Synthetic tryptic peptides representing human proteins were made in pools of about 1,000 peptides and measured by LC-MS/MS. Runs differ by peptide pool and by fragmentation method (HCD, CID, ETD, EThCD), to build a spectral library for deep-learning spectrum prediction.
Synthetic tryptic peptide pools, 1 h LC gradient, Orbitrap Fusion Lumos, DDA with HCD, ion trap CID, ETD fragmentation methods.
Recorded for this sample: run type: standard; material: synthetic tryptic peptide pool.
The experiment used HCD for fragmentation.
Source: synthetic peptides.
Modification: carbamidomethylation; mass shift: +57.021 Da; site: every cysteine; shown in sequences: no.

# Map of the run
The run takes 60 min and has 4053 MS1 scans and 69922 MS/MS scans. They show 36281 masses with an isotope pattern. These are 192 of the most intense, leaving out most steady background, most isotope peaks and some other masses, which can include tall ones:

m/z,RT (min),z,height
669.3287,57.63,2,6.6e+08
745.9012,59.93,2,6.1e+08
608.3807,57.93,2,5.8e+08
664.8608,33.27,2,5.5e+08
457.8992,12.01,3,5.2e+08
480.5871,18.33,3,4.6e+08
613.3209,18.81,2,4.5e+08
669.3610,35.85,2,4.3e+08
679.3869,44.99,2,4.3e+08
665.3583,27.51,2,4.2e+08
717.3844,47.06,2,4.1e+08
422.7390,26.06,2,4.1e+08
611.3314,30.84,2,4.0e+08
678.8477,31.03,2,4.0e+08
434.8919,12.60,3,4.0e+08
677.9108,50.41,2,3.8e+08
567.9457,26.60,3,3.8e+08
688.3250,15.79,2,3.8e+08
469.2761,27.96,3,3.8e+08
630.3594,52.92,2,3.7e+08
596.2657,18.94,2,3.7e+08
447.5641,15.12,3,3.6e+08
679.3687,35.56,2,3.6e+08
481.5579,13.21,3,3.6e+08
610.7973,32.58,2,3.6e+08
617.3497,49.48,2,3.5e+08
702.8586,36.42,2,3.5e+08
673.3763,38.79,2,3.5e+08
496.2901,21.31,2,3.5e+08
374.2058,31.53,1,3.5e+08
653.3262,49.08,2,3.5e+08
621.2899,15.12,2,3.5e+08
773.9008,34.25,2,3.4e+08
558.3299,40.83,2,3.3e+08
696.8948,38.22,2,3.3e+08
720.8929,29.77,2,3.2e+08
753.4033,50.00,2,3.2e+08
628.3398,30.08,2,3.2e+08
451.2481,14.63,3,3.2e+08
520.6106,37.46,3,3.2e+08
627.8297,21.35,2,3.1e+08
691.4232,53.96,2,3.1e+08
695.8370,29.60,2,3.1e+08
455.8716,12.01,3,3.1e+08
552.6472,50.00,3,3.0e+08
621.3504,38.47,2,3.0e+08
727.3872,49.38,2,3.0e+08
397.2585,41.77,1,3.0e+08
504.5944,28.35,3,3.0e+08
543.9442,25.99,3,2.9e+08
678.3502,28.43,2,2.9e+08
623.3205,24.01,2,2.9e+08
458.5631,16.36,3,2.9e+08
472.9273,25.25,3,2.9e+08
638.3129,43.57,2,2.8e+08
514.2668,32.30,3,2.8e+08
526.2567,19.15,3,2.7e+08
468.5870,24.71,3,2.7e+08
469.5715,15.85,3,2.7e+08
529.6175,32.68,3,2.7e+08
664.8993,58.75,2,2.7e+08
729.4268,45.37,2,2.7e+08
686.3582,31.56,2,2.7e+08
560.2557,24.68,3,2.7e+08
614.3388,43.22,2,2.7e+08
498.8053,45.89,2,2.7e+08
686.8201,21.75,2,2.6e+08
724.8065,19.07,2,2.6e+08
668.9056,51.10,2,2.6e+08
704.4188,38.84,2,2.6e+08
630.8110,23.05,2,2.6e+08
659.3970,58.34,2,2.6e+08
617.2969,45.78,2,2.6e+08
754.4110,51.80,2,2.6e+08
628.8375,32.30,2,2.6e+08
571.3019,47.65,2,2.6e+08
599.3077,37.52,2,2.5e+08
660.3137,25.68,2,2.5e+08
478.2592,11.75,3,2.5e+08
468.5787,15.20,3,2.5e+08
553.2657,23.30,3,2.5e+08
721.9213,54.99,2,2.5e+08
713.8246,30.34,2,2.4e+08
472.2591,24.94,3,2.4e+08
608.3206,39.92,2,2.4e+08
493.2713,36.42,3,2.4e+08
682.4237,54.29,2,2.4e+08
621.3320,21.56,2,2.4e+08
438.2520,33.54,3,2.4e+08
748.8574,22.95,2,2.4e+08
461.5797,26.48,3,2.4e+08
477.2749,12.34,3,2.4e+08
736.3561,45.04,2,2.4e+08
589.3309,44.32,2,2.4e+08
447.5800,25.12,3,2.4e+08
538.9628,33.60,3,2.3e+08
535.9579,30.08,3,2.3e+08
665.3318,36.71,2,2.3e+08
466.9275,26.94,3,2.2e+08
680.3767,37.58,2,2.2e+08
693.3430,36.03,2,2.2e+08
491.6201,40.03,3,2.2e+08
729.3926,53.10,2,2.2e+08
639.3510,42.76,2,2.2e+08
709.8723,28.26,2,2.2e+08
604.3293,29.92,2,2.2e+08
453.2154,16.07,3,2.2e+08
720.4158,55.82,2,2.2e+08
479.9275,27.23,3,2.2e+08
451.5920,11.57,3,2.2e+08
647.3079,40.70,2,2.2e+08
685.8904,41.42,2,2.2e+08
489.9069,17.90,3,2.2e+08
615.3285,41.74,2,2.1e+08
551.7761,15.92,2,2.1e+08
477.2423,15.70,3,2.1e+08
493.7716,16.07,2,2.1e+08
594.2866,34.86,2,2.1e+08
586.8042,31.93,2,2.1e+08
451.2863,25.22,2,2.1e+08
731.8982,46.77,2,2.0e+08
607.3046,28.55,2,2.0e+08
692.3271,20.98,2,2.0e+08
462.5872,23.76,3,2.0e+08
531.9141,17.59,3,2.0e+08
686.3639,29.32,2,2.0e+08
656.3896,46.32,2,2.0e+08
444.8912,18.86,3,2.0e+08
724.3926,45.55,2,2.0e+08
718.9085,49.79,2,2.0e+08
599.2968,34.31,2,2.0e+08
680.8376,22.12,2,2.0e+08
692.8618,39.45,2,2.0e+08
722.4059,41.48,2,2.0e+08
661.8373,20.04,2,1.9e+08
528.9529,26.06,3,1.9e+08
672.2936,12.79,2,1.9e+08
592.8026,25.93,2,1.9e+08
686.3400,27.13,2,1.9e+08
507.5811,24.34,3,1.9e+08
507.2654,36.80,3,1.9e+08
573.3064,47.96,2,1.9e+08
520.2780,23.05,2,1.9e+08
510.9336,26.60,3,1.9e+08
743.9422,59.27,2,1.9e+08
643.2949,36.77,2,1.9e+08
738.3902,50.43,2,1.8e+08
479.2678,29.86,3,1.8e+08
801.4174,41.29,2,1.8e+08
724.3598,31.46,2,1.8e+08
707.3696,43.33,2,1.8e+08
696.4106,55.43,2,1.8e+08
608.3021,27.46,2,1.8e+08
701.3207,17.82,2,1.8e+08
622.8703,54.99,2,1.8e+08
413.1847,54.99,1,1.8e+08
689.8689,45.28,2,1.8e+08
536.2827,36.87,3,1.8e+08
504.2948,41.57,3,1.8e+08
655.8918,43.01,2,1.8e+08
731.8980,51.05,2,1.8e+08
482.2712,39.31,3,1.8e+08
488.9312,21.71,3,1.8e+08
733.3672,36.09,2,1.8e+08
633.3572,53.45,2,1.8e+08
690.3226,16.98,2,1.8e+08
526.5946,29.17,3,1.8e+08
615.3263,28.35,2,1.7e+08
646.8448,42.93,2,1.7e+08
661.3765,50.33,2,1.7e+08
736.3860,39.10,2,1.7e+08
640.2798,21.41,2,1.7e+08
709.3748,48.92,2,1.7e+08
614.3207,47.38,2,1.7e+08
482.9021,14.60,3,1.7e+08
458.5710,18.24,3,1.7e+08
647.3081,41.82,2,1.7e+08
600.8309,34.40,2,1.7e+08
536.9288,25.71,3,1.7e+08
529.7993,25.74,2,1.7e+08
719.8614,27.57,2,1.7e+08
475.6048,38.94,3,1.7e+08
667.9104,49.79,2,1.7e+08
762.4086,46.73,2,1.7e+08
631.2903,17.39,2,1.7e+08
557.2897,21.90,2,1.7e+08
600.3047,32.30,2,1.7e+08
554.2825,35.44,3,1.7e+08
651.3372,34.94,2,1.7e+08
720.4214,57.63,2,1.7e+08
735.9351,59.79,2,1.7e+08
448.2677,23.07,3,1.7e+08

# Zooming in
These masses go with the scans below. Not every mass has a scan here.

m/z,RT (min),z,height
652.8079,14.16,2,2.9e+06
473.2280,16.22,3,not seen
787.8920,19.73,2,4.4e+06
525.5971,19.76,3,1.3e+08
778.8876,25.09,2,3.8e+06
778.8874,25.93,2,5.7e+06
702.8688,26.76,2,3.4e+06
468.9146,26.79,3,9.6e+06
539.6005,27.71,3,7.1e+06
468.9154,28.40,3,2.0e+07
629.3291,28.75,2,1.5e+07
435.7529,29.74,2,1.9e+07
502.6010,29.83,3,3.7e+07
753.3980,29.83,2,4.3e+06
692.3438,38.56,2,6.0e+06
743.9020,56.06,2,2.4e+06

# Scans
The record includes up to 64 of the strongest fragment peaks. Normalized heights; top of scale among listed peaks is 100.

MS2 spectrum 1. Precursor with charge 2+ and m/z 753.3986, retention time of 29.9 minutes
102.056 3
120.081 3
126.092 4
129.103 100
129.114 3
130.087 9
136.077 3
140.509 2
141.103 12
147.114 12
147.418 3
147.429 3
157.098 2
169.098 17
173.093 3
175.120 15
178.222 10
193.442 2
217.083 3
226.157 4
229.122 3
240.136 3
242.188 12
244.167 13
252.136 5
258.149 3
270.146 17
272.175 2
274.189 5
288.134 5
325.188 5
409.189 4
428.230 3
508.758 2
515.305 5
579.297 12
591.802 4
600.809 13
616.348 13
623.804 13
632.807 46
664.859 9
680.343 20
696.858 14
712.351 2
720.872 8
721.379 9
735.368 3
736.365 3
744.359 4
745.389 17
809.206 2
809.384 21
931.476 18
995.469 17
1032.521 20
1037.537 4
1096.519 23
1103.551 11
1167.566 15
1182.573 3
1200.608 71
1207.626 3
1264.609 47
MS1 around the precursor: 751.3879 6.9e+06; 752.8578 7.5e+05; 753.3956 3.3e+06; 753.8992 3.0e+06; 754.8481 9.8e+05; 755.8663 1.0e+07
Call: IKPATWETGISM[+15.9949]R
Estimated confidence: 99%
Competing matches: none close
Ion assignments: {"102.06": "imm. E", "129.11": "imm. R", "175.12": "y1", "240.14": "int GIS-H2O", "242.19": "b2", "252.14": "int PAT-H2O", "258.15": "int GIS", "270.15": "int PAT", "409.19": "y3", "515.31": "y5-CH4SO", "579.30": "y5", "600.81": "y11-CH4SO(2+)", "616.35": "y6-CH4SO", "623.80": "y11-H2O(2+)", "632.81": "y11(2+)", "664.86": "y12-CH4SO(2+)", "680.34": "y6", "696.86": "y12(2+)", "745.39": "y7-CH4SO", "809.38": "y7", "931.48": "y8-CH4SO", "995.47": "y8", "1032.52": "y9-CH4SO", "1096.52": "y9", "1103.55": "y10-CH4SO", "1200.61": "y11-CH4SO", "1264.61": "y11"}

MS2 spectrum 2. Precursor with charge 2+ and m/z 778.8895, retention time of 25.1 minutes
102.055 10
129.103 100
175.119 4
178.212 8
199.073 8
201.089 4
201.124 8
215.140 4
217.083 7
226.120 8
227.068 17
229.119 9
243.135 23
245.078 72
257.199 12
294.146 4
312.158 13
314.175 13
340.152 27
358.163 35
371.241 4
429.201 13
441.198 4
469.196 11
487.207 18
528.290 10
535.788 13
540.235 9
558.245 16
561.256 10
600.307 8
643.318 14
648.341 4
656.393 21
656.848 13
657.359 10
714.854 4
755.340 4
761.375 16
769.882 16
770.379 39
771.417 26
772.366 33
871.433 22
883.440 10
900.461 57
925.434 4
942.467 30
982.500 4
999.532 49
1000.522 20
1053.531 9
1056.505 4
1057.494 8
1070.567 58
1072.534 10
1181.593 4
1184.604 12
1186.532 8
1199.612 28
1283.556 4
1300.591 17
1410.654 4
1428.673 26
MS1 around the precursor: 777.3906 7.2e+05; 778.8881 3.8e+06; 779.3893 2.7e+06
Call: none found

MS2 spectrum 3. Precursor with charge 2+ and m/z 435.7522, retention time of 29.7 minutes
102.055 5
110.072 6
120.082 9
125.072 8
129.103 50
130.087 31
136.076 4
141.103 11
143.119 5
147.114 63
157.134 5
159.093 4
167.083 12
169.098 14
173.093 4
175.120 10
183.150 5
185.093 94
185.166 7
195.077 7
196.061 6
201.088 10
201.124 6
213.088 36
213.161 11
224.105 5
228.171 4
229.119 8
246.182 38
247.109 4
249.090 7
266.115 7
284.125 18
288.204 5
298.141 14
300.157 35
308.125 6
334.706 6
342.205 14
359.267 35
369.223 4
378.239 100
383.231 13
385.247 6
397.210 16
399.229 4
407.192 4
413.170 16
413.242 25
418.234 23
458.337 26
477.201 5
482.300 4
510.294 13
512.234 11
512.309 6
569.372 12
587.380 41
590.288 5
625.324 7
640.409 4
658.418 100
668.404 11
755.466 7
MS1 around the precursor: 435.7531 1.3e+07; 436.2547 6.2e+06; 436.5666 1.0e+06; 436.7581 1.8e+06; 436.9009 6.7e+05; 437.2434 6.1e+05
Call: DPAEVLVK
Estimated confidence: 99%
Competing matches: none close
Ion assignments: {"102.06": "imm. E", "129.10": "y1-H2O", "130.09": "y1-NH3", "141.10": "int PA-CO", "147.11": "y1", "169.10": "int PA", "173.09": "int AE-CO", "185.09": "a2", "185.17": "int VL-CO", "195.08": "b2-H2O", "201.09": "int AE", "201.12": "int EV-CO", "213.09": "b2", "213.16": "int VL", "228.17": "y2-H2O", "229.12": "int EV", "246.18": "y2", "266.12": "b3-H2O", "284.13": "b3", "298.14": "int PAE", "300.16": "int AEV", "342.21": "int EVL", "359.27": "y3", "378.24": "y7(2+)", "397.21": "int PAEV", "413.17": "b4", "413.24": "int AEVL", "458.34": "y4", "510.29": "int PAEVL", "512.23": "b5", "569.37": "y5-H2O", "587.38": "y5", "625.32": "b6", "640.41": "y6-H2O", "658.42": "y6", "755.47": "y7"}

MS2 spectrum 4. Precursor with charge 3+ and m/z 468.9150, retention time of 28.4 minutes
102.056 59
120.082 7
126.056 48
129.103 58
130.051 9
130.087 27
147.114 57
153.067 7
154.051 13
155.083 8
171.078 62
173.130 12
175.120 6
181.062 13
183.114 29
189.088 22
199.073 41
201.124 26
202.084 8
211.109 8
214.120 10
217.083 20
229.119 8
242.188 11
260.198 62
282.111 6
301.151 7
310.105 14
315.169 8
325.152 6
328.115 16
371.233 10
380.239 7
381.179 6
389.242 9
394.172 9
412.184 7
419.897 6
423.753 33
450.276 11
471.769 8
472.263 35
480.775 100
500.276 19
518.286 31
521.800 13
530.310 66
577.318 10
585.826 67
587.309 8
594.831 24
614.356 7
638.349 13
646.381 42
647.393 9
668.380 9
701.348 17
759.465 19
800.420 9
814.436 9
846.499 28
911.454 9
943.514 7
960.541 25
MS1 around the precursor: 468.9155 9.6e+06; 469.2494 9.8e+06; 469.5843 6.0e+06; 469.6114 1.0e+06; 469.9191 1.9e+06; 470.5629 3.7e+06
Call: ESEVNSLKEEIK
Estimated confidence: 99%
Competing matches: none close
Ion assignments: {"102.06": "a1", "129.10": "y1-H2O", "130.09": "y1-NH3", "147.11": "y1", "173.13": "int SL-CO", "183.11": "int SL-H2O", "189.09": "a2", "199.07": "b2-H2O", "201.12": "int SL", "202.08": "int NS", "211.11": "int EV-H2O", "214.12": "int VN", "217.08": "b2", "229.12": "int EV", "242.19": "y2-H2O", "260.20": "y2", "301.15": "int VNS", "315.17": "int NSL", "328.12": "b3-H2O", "371.23": "y3-H2O", "380.24": "y6(2+)", "389.24": "y3", "423.75": "y7(2+)", "471.77": "y8-H2O(2+)", "472.26": "y8-NH3(2+)", "480.78": "y8(2+)", "500.28": "y4-H2O", "518.29": "y4", "521.80": "y9-NH3(2+)", "530.31": "y9(2+)", "585.83": "y10-H2O(2+)", "594.83": "y10(2+)", "638.35": "y11(2+)", "646.38": "y5", "647.39": "y5+i", "759.47": "y6", "846.50": "y7", "943.51": "y8-NH3", "960.54": "y8"}

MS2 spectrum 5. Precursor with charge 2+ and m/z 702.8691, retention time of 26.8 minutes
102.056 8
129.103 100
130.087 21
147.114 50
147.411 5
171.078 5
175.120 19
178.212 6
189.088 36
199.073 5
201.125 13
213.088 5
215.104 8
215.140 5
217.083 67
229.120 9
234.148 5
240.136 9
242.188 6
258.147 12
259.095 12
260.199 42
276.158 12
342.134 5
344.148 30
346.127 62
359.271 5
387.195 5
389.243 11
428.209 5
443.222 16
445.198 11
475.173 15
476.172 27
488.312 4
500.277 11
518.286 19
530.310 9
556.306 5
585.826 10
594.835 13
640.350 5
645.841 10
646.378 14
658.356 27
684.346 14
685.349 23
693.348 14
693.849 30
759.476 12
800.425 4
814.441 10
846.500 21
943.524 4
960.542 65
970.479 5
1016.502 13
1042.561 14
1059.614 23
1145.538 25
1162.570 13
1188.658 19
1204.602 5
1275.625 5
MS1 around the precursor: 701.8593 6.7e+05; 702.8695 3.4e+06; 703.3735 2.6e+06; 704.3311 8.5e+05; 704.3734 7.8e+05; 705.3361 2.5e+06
Same neutral mass as scan 4, at another charge, but 2 min earlier. Shared peaks include that scan's y2, y3, y4, y5, y7, y8, y9(2+) and y10(2+).
Call: ESEVNSLKEEIK
Estimated confidence: 95%
Competing matches: none close
Ion assignments: {"102.06": "a1", "129.10": "y1-H2O", "130.09": "y1-NH3", "147.11": "y1", "189.09": "a2", "199.07": "b2-H2O", "201.13": "int SL", "217.08": "b2", "229.12": "int EV", "240.14": "int KE-H2O", "242.19": "y2-H2O", "258.15": "int KE", "259.10": "int EE", "260.20": "y2", "346.13": "b3", "387.20": "int KEE", "389.24": "y3", "445.20": "b4", "500.28": "y4-H2O", "518.29": "y4", "530.31": "y9(2+)", "585.83": "y10-H2O(2+)", "594.84": "y10(2+)", "646.38": "y5", "846.50": "y7", "943.52": "y8-NH3", "960.54": "y8", "1016.50": "b9", "1059.61": "y9", "1145.54": "b10", "1188.66": "y10"}

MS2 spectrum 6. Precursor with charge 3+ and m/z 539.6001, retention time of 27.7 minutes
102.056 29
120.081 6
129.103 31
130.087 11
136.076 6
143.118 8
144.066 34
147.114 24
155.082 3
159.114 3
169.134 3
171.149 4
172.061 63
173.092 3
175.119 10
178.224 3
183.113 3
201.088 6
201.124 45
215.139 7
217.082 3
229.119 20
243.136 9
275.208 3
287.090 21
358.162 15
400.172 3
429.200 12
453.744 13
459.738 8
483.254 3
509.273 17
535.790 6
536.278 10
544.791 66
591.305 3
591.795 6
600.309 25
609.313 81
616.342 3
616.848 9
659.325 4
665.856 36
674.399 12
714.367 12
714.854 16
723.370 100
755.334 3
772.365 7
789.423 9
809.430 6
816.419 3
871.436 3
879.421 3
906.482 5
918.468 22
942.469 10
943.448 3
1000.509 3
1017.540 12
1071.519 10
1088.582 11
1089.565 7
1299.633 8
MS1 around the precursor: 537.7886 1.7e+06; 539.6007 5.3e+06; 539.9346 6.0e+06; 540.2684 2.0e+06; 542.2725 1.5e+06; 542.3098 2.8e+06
Call: [+42.0106]-EDLEAVEDRENKK
Estimated confidence: 90%
Competing matches: none close
Ion assignments: {"102.06": "imm. E", "129.10": "y1-H2O", "130.09": "y1-NH3", "144.07": "a1", "147.11": "y1", "172.06": "b1", "173.09": "int EA-CO", "201.09": "int EA", "201.12": "int DL-CO", "215.14": "int LE-CO", "229.12": "int DL", "243.14": "int LE", "275.21": "y2", "287.09": "b2", "358.16": "int DLE", "400.17": "b3", "429.20": "int DLEA", "459.74": "y7(2+)", "509.27": "y8(2+)", "535.79": "y9-H2O(2+)", "536.28": "y9-NH3(2+)", "544.79": "y9(2+)", "600.31": "y10-H2O(2+)", "609.31": "y10(2+)", "665.86": "y11(2+)", "674.40": "y5", "714.37": "y12-H2O(2+)", "714.85": "y12-NH3(2+)", "723.37": "y12(2+)", "789.42": "y6", "918.47": "y7", "1000.51": "y8-NH3", "1017.54": "y8", "1088.58": "y9"}

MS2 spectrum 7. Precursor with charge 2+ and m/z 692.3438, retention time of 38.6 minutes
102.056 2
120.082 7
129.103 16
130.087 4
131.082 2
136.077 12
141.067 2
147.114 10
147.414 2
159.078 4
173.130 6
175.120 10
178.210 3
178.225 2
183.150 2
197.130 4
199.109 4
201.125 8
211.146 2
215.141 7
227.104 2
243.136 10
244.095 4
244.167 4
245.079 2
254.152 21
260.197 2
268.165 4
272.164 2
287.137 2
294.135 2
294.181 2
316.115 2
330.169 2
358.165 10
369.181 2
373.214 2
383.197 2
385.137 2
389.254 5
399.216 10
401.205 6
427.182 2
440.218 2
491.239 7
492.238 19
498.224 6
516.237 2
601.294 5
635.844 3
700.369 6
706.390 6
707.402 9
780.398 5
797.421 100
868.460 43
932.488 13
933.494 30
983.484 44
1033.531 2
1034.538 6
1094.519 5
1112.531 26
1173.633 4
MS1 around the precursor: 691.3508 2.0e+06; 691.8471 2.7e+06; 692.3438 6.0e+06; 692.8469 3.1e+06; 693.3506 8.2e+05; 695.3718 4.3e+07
Call: ASLEDAPVD[-18.0106]DLTR
Estimated confidence: 40%
Competing matches: ASLEDAPVDD[-18.0106]LTR 40%; ASLEDAPVDDLT[-18.0106]R 5%
Same sequence; the site is what is uncertain.
Ion assignments (best match): {"102.06": "imm. E", "131.08": "a2", "141.07": "b2-H2O", "159.08": "b2", "173.13": "int SL-CO", "175.12": "y1", "197.13": "int PV", "201.13": "int SL", "215.14": "int LT", "243.14": "int LE", "244.17": "a3", "245.08": "int ED", "254.15": "b3-H2O", "268.17": "int APV", "272.16": "b3", "316.12": "int EDA", "330.17": "int SLE", "358.17": "int LED", "373.21": "a4", "383.20": "b4-H2O", "389.25": "y3", "399.22": "y7(2+)", "401.21": "b4", "427.18": "int D[-18.0106]DLT", "492.24": "y9(2+)", "498.22": "b5-H2O", "516.24": "b5", "601.29": "y5", "700.37": "y6", "780.40": "y7-NH3", "797.42": "y7", "868.46": "y8", "983.48": "y9", "1094.52": "y10-H2O", "1112.53": "y10"}

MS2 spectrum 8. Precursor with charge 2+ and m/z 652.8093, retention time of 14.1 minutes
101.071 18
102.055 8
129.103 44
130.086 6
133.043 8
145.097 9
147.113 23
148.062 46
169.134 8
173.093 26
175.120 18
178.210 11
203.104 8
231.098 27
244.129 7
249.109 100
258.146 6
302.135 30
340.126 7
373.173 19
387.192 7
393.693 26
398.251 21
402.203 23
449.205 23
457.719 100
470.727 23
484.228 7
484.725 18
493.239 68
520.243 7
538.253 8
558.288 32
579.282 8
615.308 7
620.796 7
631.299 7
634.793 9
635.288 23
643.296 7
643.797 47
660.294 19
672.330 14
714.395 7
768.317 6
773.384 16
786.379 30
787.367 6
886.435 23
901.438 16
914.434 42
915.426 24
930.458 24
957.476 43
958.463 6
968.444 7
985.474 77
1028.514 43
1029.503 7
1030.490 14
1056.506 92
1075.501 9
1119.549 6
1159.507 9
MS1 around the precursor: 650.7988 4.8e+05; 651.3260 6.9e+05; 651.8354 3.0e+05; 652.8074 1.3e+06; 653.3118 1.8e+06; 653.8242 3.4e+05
Call: RQLCGGNQAATE
Estimated confidence: 99%
Competing matches: none close
Ion assignments: {"101.07": "imm. Q", "102.06": "imm. E", "133.04": "imm. C(cam)", "145.10": "int AT-CO", "148.06": "y1", "173.09": "int AT", "231.10": "y2-H2O", "244.13": "int AAT", "249.11": "y2", "302.14": "y3-H2O", "373.17": "y4-H2O", "393.69": "b7(2+)", "398.25": "b3", "449.21": "b8-NH3(2+)", "457.72": "b8(2+)", "484.23": "b9-H2O(2+)", "484.73": "b9-NH3(2+)", "493.24": "b9(2+)", "520.24": "b10-NH3(2+)", "558.29": "b4", "579.28": "b11(2+)", "615.31": "b5", "643.80": "p-H2O(2+)", "672.33": "b6", "786.38": "b7", "886.44": "a8", "914.43": "b8", "915.43": "b8+i", "957.48": "a9", "968.44": "b9-NH3", "985.47": "b9", "1028.51": "a10", "1029.50": "a10+i", "1056.51": "b10"}

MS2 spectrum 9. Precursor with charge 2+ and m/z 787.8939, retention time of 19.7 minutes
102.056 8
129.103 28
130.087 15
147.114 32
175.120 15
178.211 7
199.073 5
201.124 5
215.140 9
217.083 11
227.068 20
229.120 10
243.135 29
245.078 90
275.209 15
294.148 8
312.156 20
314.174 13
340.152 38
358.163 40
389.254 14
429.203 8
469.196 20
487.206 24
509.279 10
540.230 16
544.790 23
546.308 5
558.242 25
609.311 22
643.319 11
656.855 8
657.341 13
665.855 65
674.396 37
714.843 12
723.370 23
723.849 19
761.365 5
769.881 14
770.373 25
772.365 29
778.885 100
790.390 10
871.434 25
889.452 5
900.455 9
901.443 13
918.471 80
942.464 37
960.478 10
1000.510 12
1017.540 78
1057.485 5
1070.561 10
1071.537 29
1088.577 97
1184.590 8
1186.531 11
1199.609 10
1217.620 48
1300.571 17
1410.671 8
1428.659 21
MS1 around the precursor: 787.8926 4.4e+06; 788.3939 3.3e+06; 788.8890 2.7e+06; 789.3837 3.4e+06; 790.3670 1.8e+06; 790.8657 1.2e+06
Relative to scan 6, the neutral mass is about 42.01 Da lighter. Shared peaks include scan 6's y5, y7, y8, y9, y9(2+), y10(2+), y11(2+) and y12(2+). Moved by the same mass: that scan's b2 to 245.08, b3 to 358.16.
Call: EDLEAVEDRENKK
Estimated confidence: 99%
Competing matches: none close
Ion assignments: {"102.06": "a1", "129.10": "y1-H2O", "130.09": "y1-NH3", "147.11": "y1", "201.12": "int DL-CO", "215.14": "int LE-CO", "217.08": "a2", "227.07": "b2-H2O", "229.12": "int DL", "243.14": "int LE", "245.08": "b2", "275.21": "y2", "314.17": "int LEA", "340.15": "b3-H2O", "358.16": "b3", "389.25": "y3", "429.20": "int DLEA", "469.20": "b4-H2O", "487.21": "b4", "540.23": "b5-H2O", "544.79": "y9(2+)", "558.24": "b5", "609.31": "y10(2+)", "656.86": "y11-H2O(2+)", "657.34": "y11-NH3(2+)", "665.86": "y11(2+)", "674.40": "y5", "714.84": "b12(2+)", "723.37": "y12(2+)", "778.89": "p-H2O(2+)", "900.46": "y7-H2O", "901.44": "y7-NH3", "918.47": "y7", "1000.51": "y8-NH3", "1017.54": "y8", "1057.49": "b9", "1070.56": "y9-H2O", "1088.58": "y9", "1186.53": "b10", "1199.61": "y10-H2O", "1217.62": "y10", "1300.57": "b11", "1428.66": "b12"}

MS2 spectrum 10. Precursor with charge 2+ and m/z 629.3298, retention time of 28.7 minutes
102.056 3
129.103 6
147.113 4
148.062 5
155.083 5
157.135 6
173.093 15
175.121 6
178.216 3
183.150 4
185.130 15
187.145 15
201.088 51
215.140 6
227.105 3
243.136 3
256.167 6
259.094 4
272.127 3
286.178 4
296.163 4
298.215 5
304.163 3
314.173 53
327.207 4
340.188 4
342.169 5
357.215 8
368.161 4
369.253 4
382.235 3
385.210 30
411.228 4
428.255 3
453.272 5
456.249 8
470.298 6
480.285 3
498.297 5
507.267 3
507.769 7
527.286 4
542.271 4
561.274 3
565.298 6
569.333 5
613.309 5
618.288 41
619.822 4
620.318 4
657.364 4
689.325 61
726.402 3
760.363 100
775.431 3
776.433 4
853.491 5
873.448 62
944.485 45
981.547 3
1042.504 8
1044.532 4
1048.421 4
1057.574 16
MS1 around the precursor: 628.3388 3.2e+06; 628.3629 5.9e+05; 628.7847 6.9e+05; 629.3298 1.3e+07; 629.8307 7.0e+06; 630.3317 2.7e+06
Call: AELALAAGRQEE
Estimated confidence: 99%
Competing matches: none close
Ion assignments: {"102.06": "imm. E", "148.06": "y1", "157.14": "int LA-CO", "173.09": "a2", "185.13": "int LA", "201.09": "b2", "215.14": "int EL-CO", "243.14": "int EL", "256.17": "int ALA", "259.09": "y2-H2O", "286.18": "a3", "296.16": "b3-H2O", "298.22": "int LAL", "314.17": "b3", "327.21": "int ALAA", "357.22": "a4", "369.25": "int LALA", "385.21": "b4", "470.30": "a5", "480.29": "b5-H2O", "498.30": "b5", "569.33": "b6", "618.29": "y5", "620.32": "p-H2O(2+)", "689.33": "y6", "760.36": "y7", "853.49": "b9", "873.45": "y8", "944.49": "y9", "981.55": "b10", "1057.57": "y10"}

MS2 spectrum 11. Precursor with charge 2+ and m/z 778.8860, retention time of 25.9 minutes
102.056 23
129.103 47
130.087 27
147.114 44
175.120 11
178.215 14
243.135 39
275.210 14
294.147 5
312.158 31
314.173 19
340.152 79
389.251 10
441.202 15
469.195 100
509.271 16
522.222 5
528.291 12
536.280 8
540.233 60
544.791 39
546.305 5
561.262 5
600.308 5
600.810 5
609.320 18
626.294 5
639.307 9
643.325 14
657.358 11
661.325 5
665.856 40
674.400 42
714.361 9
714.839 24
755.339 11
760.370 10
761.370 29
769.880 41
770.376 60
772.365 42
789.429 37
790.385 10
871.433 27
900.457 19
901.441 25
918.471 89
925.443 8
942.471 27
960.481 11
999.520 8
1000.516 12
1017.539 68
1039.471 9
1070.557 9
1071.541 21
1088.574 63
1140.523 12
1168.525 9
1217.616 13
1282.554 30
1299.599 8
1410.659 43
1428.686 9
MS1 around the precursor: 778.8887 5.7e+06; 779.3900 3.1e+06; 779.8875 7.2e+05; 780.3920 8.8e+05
Compared with scan 9, the neutral mass is about 18.02 Da lighter. The peaks in common include scan 9's y5, y7, y8, y9, y9(2+), y10, y10(2+) and y11(2+). Shifted by that mass: scan 9's b3 to 340.15, b4 to 469.20, b5 to 540.23, b9 to 1039.47, b10 to 1168.53.
Call: ED[-18.0106]LEAVEDRENKK
Estimated confidence: 80%
Competing matches: E[-18.0106]DLEAVEDRENKK 10%
Same sequence; the site is what is uncertain.
Ion assignments (best match): {"102.06": "a1", "129.10": "y1-H2O", "130.09": "y1-NH3", "147.11": "y1", "243.14": "int LE", "275.21": "y2", "312.16": "a3", "314.17": "int LEA", "340.15": "b3", "389.25": "y3", "441.20": "a4", "469.20": "b4", "509.27": "y8(2+)", "522.22": "b5-H2O", "528.29": "int RENK", "536.28": "y9-NH3(2+)", "540.23": "b5", "544.79": "y9(2+)", "600.31": "y10-H2O(2+)", "600.81": "y10-H2O(2+)+i", "609.32": "y10(2+)", "639.31": "b6", "665.86": "y11(2+)", "674.40": "y5", "714.36": "y12(2+)", "769.88": "p-H2O(2+)", "770.38": "p-NH3(2+)", "789.43": "y6", "900.46": "y7-H2O", "901.44": "y7-NH3", "918.47": "y7", "999.52": "y8-H2O", "1000.52": "y8-NH3", "1017.54": "y8", "1039.47": "b9", "1070.56": "y9-H2O", "1071.54": "y9-NH3", "1088.57": "y9", "1140.52": "a10", "1168.53": "b10", "1217.62": "y10", "1282.55": "b11", "1410.66": "b12"}

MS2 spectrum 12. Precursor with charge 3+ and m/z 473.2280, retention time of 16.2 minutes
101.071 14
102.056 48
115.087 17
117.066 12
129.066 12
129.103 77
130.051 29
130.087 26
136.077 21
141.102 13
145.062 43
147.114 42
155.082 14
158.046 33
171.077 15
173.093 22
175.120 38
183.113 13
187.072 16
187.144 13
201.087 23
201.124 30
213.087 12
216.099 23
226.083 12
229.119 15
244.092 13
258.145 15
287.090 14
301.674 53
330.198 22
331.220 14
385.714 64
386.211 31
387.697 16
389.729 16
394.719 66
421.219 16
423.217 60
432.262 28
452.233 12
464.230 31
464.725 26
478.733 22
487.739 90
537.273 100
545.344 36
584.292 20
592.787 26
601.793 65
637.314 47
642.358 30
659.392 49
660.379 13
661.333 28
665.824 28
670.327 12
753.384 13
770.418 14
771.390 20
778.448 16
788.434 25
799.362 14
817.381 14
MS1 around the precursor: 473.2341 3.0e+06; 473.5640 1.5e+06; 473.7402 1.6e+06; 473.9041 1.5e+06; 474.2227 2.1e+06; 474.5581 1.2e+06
Call: SGAEVEAGDAAERR
Estimated confidence: 90%
Competing matches: none close
Ion assignments: {"102.06": "imm. E", "117.07": "a2", "145.06": "b2", "175.12": "y1", "216.10": "b3", "244.09": "int AGD", "301.67": "y5(2+)", "331.22": "y2", "387.70": "y7(2+)", "423.22": "y8(2+)", "478.73": "y9-H2O(2+)", "487.74": "y9(2+)", "537.27": "y10(2+)", "592.79": "y11-H2O(2+)", "601.79": "y11(2+)", "637.31": "y12(2+)", "665.82": "y13(2+)"}

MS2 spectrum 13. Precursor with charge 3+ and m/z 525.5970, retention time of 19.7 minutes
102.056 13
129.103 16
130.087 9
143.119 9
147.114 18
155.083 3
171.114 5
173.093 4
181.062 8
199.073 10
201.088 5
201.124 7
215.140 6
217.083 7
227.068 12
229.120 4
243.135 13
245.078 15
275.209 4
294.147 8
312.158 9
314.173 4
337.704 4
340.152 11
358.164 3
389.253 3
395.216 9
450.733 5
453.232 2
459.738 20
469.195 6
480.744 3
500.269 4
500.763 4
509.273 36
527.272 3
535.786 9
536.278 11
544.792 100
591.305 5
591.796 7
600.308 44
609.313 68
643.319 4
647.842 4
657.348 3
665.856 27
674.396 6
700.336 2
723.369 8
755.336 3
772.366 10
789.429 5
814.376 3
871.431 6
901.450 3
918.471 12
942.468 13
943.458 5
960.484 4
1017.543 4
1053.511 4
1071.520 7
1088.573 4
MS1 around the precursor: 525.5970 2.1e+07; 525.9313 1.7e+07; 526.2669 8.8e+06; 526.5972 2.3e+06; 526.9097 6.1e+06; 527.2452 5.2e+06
The same neutral mass as scan 9, at another charge and at about the same time. Shared peaks include that scan's y5, y7, y8, y9, y9(2+), y10(2+), y11(2+) and y12(2+).
Call: EDLEAVEDRENKK
Estimated confidence: 99%
Competing matches: none close
Ion assignments: {"102.06": "a1", "129.10": "y1-H2O", "130.09": "y1-NH3", "143.12": "int AV-CO", "147.11": "y1", "171.11": "int AV", "173.09": "int EA-CO", "201.09": "int EA", "201.12": "int DL-CO", "215.14": "int LE-CO", "217.08": "a2", "227.07": "b2-H2O", "229.12": "int DL", "243.14": "int LE", "245.08": "b2", "275.21": "y2", "314.17": "int LEA", "337.70": "y5(2+)", "340.15": "b3-H2O", "358.16": "b3", "389.25": "y3", "395.22": "y6(2+)", "450.73": "y7-H2O(2+)", "459.74": "y7(2+)", "469.20": "b4-H2O", "500.76": "y8-NH3(2+)", "509.27": "y8(2+)", "535.79": "y9-H2O(2+)", "536.28": "y9-NH3(2+)", "544.79": "y9(2+)", "600.31": "y10-H2O(2+)", "609.31": "y10(2+)", "665.86": "y11(2+)", "674.40": "y5", "723.37": "y12(2+)", "789.43": "y6", "901.45": "y7-NH3", "918.47": "y7", "1017.54": "y8", "1088.57": "y9"}

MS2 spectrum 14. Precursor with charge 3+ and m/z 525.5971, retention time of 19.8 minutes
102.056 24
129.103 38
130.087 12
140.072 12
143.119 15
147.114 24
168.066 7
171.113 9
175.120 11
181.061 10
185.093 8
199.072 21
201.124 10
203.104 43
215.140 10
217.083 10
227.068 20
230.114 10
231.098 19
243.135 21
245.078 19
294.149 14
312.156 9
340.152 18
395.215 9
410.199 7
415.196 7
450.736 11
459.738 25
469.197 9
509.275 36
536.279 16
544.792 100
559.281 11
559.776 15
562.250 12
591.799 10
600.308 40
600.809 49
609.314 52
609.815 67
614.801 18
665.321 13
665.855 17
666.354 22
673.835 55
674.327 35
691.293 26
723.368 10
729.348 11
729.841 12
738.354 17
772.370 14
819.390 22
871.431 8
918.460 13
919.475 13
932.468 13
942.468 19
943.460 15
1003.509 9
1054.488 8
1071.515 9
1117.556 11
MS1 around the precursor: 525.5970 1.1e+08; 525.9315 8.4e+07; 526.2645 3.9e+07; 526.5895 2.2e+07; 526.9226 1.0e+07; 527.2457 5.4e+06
Same precursor as scan 13 and at about the same time. The peaks in common include that scan's y6(2+), y7, y7(2+), y8(2+), y9(2+), y10(2+), y11(2+) and y12(2+).
Call: EDLEAVEDRENKK
Estimated confidence: 99%
Competing matches: none close
Ion assignments: {"102.06": "a1", "129.10": "y1-H2O", "130.09": "y1-NH3", "143.12": "int AV-CO", "147.11": "y1", "171.11": "int AV", "215.14": "int LE-CO", "217.08": "a2", "227.07": "b2-H2O", "243.14": "int LE", "245.08": "b2", "340.15": "b3-H2O", "395.22": "y6(2+)", "450.74": "y7-H2O(2+)", "459.74": "y7(2+)", "469.20": "b4-H2O", "509.28": "y8(2+)", "536.28": "y9-NH3(2+)", "544.79": "y9(2+)", "600.31": "y10-H2O(2+)", "600.81": "y10-H2O(2+)+i", "609.31": "y10(2+)", "609.82": "y10(2+)+i", "665.86": "y11(2+)", "666.35": "y11(2+)+i", "723.37": "y12(2+)", "918.46": "y7", "919.48": "y7+i"}
Further peaks fit a co-eluting peptide: TETQNALKEEEER/3 at m/z 526.26, with y1 175.12, b2 231.10, y4 562.25, y5 691.29, y6 819.39, y7 932.47, y8 1003.51, y9 1117.56

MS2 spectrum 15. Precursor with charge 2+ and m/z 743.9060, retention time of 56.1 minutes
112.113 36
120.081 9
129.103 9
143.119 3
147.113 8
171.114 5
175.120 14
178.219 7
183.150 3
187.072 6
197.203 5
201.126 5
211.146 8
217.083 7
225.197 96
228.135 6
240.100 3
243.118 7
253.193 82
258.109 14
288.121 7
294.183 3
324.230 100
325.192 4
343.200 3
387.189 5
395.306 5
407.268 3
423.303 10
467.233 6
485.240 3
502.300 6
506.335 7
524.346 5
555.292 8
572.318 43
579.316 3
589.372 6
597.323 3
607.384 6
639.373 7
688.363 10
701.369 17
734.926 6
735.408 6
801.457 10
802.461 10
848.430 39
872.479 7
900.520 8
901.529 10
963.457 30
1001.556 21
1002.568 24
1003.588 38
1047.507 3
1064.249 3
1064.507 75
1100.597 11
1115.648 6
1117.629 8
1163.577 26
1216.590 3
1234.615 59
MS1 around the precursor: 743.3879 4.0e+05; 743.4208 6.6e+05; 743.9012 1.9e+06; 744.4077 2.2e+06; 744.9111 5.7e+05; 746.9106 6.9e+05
Call: [+26.0157]-ILAVTDFEPTQAR
Estimated confidence: 80%
Competing matches: other 20%
Ion assignments: {"112.11": "a1", "120.08": "imm. F", "143.12": "int AV-CO", "171.11": "int AV", "175.12": "y1", "201.13": "int VT", "217.08": "int TD", "225.20": "a2", "253.19": "b2", "324.23": "b3", "387.19": "int AVTD", "395.31": "a4", "423.30": "b4", "506.34": "b5-H2O", "524.35": "b5", "555.29": "y5-NH3", "572.32": "y5", "639.37": "b6", "701.37": "y6", "848.43": "y7", "963.46": "y8", "1064.51": "y9", "1163.58": "y10", "1234.62": "y11"}

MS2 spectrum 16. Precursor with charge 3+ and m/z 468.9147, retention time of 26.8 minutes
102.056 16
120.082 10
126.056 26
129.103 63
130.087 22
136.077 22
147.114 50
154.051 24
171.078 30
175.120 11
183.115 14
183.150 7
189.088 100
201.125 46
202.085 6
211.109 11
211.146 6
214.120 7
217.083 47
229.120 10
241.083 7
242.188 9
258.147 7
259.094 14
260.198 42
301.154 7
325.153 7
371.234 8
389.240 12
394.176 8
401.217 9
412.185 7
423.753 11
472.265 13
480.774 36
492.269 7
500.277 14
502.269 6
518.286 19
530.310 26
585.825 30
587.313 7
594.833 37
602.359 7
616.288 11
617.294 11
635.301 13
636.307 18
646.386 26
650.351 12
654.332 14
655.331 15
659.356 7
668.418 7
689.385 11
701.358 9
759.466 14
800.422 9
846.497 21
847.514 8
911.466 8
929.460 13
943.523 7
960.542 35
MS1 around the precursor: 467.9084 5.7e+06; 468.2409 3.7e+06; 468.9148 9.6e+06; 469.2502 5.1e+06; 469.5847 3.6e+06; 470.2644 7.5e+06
The same precursor as scan 4, but 2 min earlier. Recurring here: scan 4's y5, y6, y7, y7(2+), y8, y8(2+), y9(2+) and y10(2+).
Call: ESEVNSLKEEIK
Estimated confidence: 98%
Competing matches: none close
Ion assignments: {"102.06": "a1", "129.10": "y1-H2O", "130.09": "y1-NH3", "147.11": "y1", "183.12": "int SL-H2O", "189.09": "a2", "201.13": "int SL", "202.09": "int NS", "211.11": "int EV-H2O", "214.12": "int VN", "217.08": "b2", "229.12": "int EV", "241.08": "int EE-H2O", "242.19": "y2-H2O", "258.15": "int KE", "259.09": "int EE", "260.20": "y2", "301.15": "int VNS", "371.23": "y3-H2O", "389.24": "y3", "423.75": "y7(2+)", "472.27": "y8-NH3(2+)", "480.77": "y8(2+)", "500.28": "y4-H2O", "518.29": "y4", "530.31": "y9(2+)", "585.83": "y10-H2O(2+)", "594.83": "y10(2+)", "646.39": "y5", "759.47": "y6", "846.50": "y7", "847.51": "y7+i", "943.52": "y8-NH3", "960.54": "y8"}

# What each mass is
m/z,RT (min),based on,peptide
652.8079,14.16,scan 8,RQLCGGNQAATE
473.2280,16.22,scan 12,SGAEVEAGDAAERR
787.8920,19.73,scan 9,EDLEAVEDRENKK
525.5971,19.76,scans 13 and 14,EDLEAVEDRENKK
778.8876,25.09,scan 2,unknown
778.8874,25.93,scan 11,ED[-18.0106]LEAVEDRENKK (site uncertain)
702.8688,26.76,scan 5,ESEVNSLKEEIK
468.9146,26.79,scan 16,ESEVNSLKEEIK
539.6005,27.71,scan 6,[+42.0106]-EDLEAVEDRENKK
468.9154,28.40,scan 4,ESEVNSLKEEIK
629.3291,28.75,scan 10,AELALAAGRQEE
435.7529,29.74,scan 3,DPAEVLVK
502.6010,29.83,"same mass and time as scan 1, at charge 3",IKPATWETGISM[+15.9949]R
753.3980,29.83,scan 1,IKPATWETGISM[+15.9949]R
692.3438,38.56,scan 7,ASLEDAPVD[-18.0106]DLTR (site uncertain)
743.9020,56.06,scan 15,[+26.0157]-ILAVTDFEPTQAR (uncertain)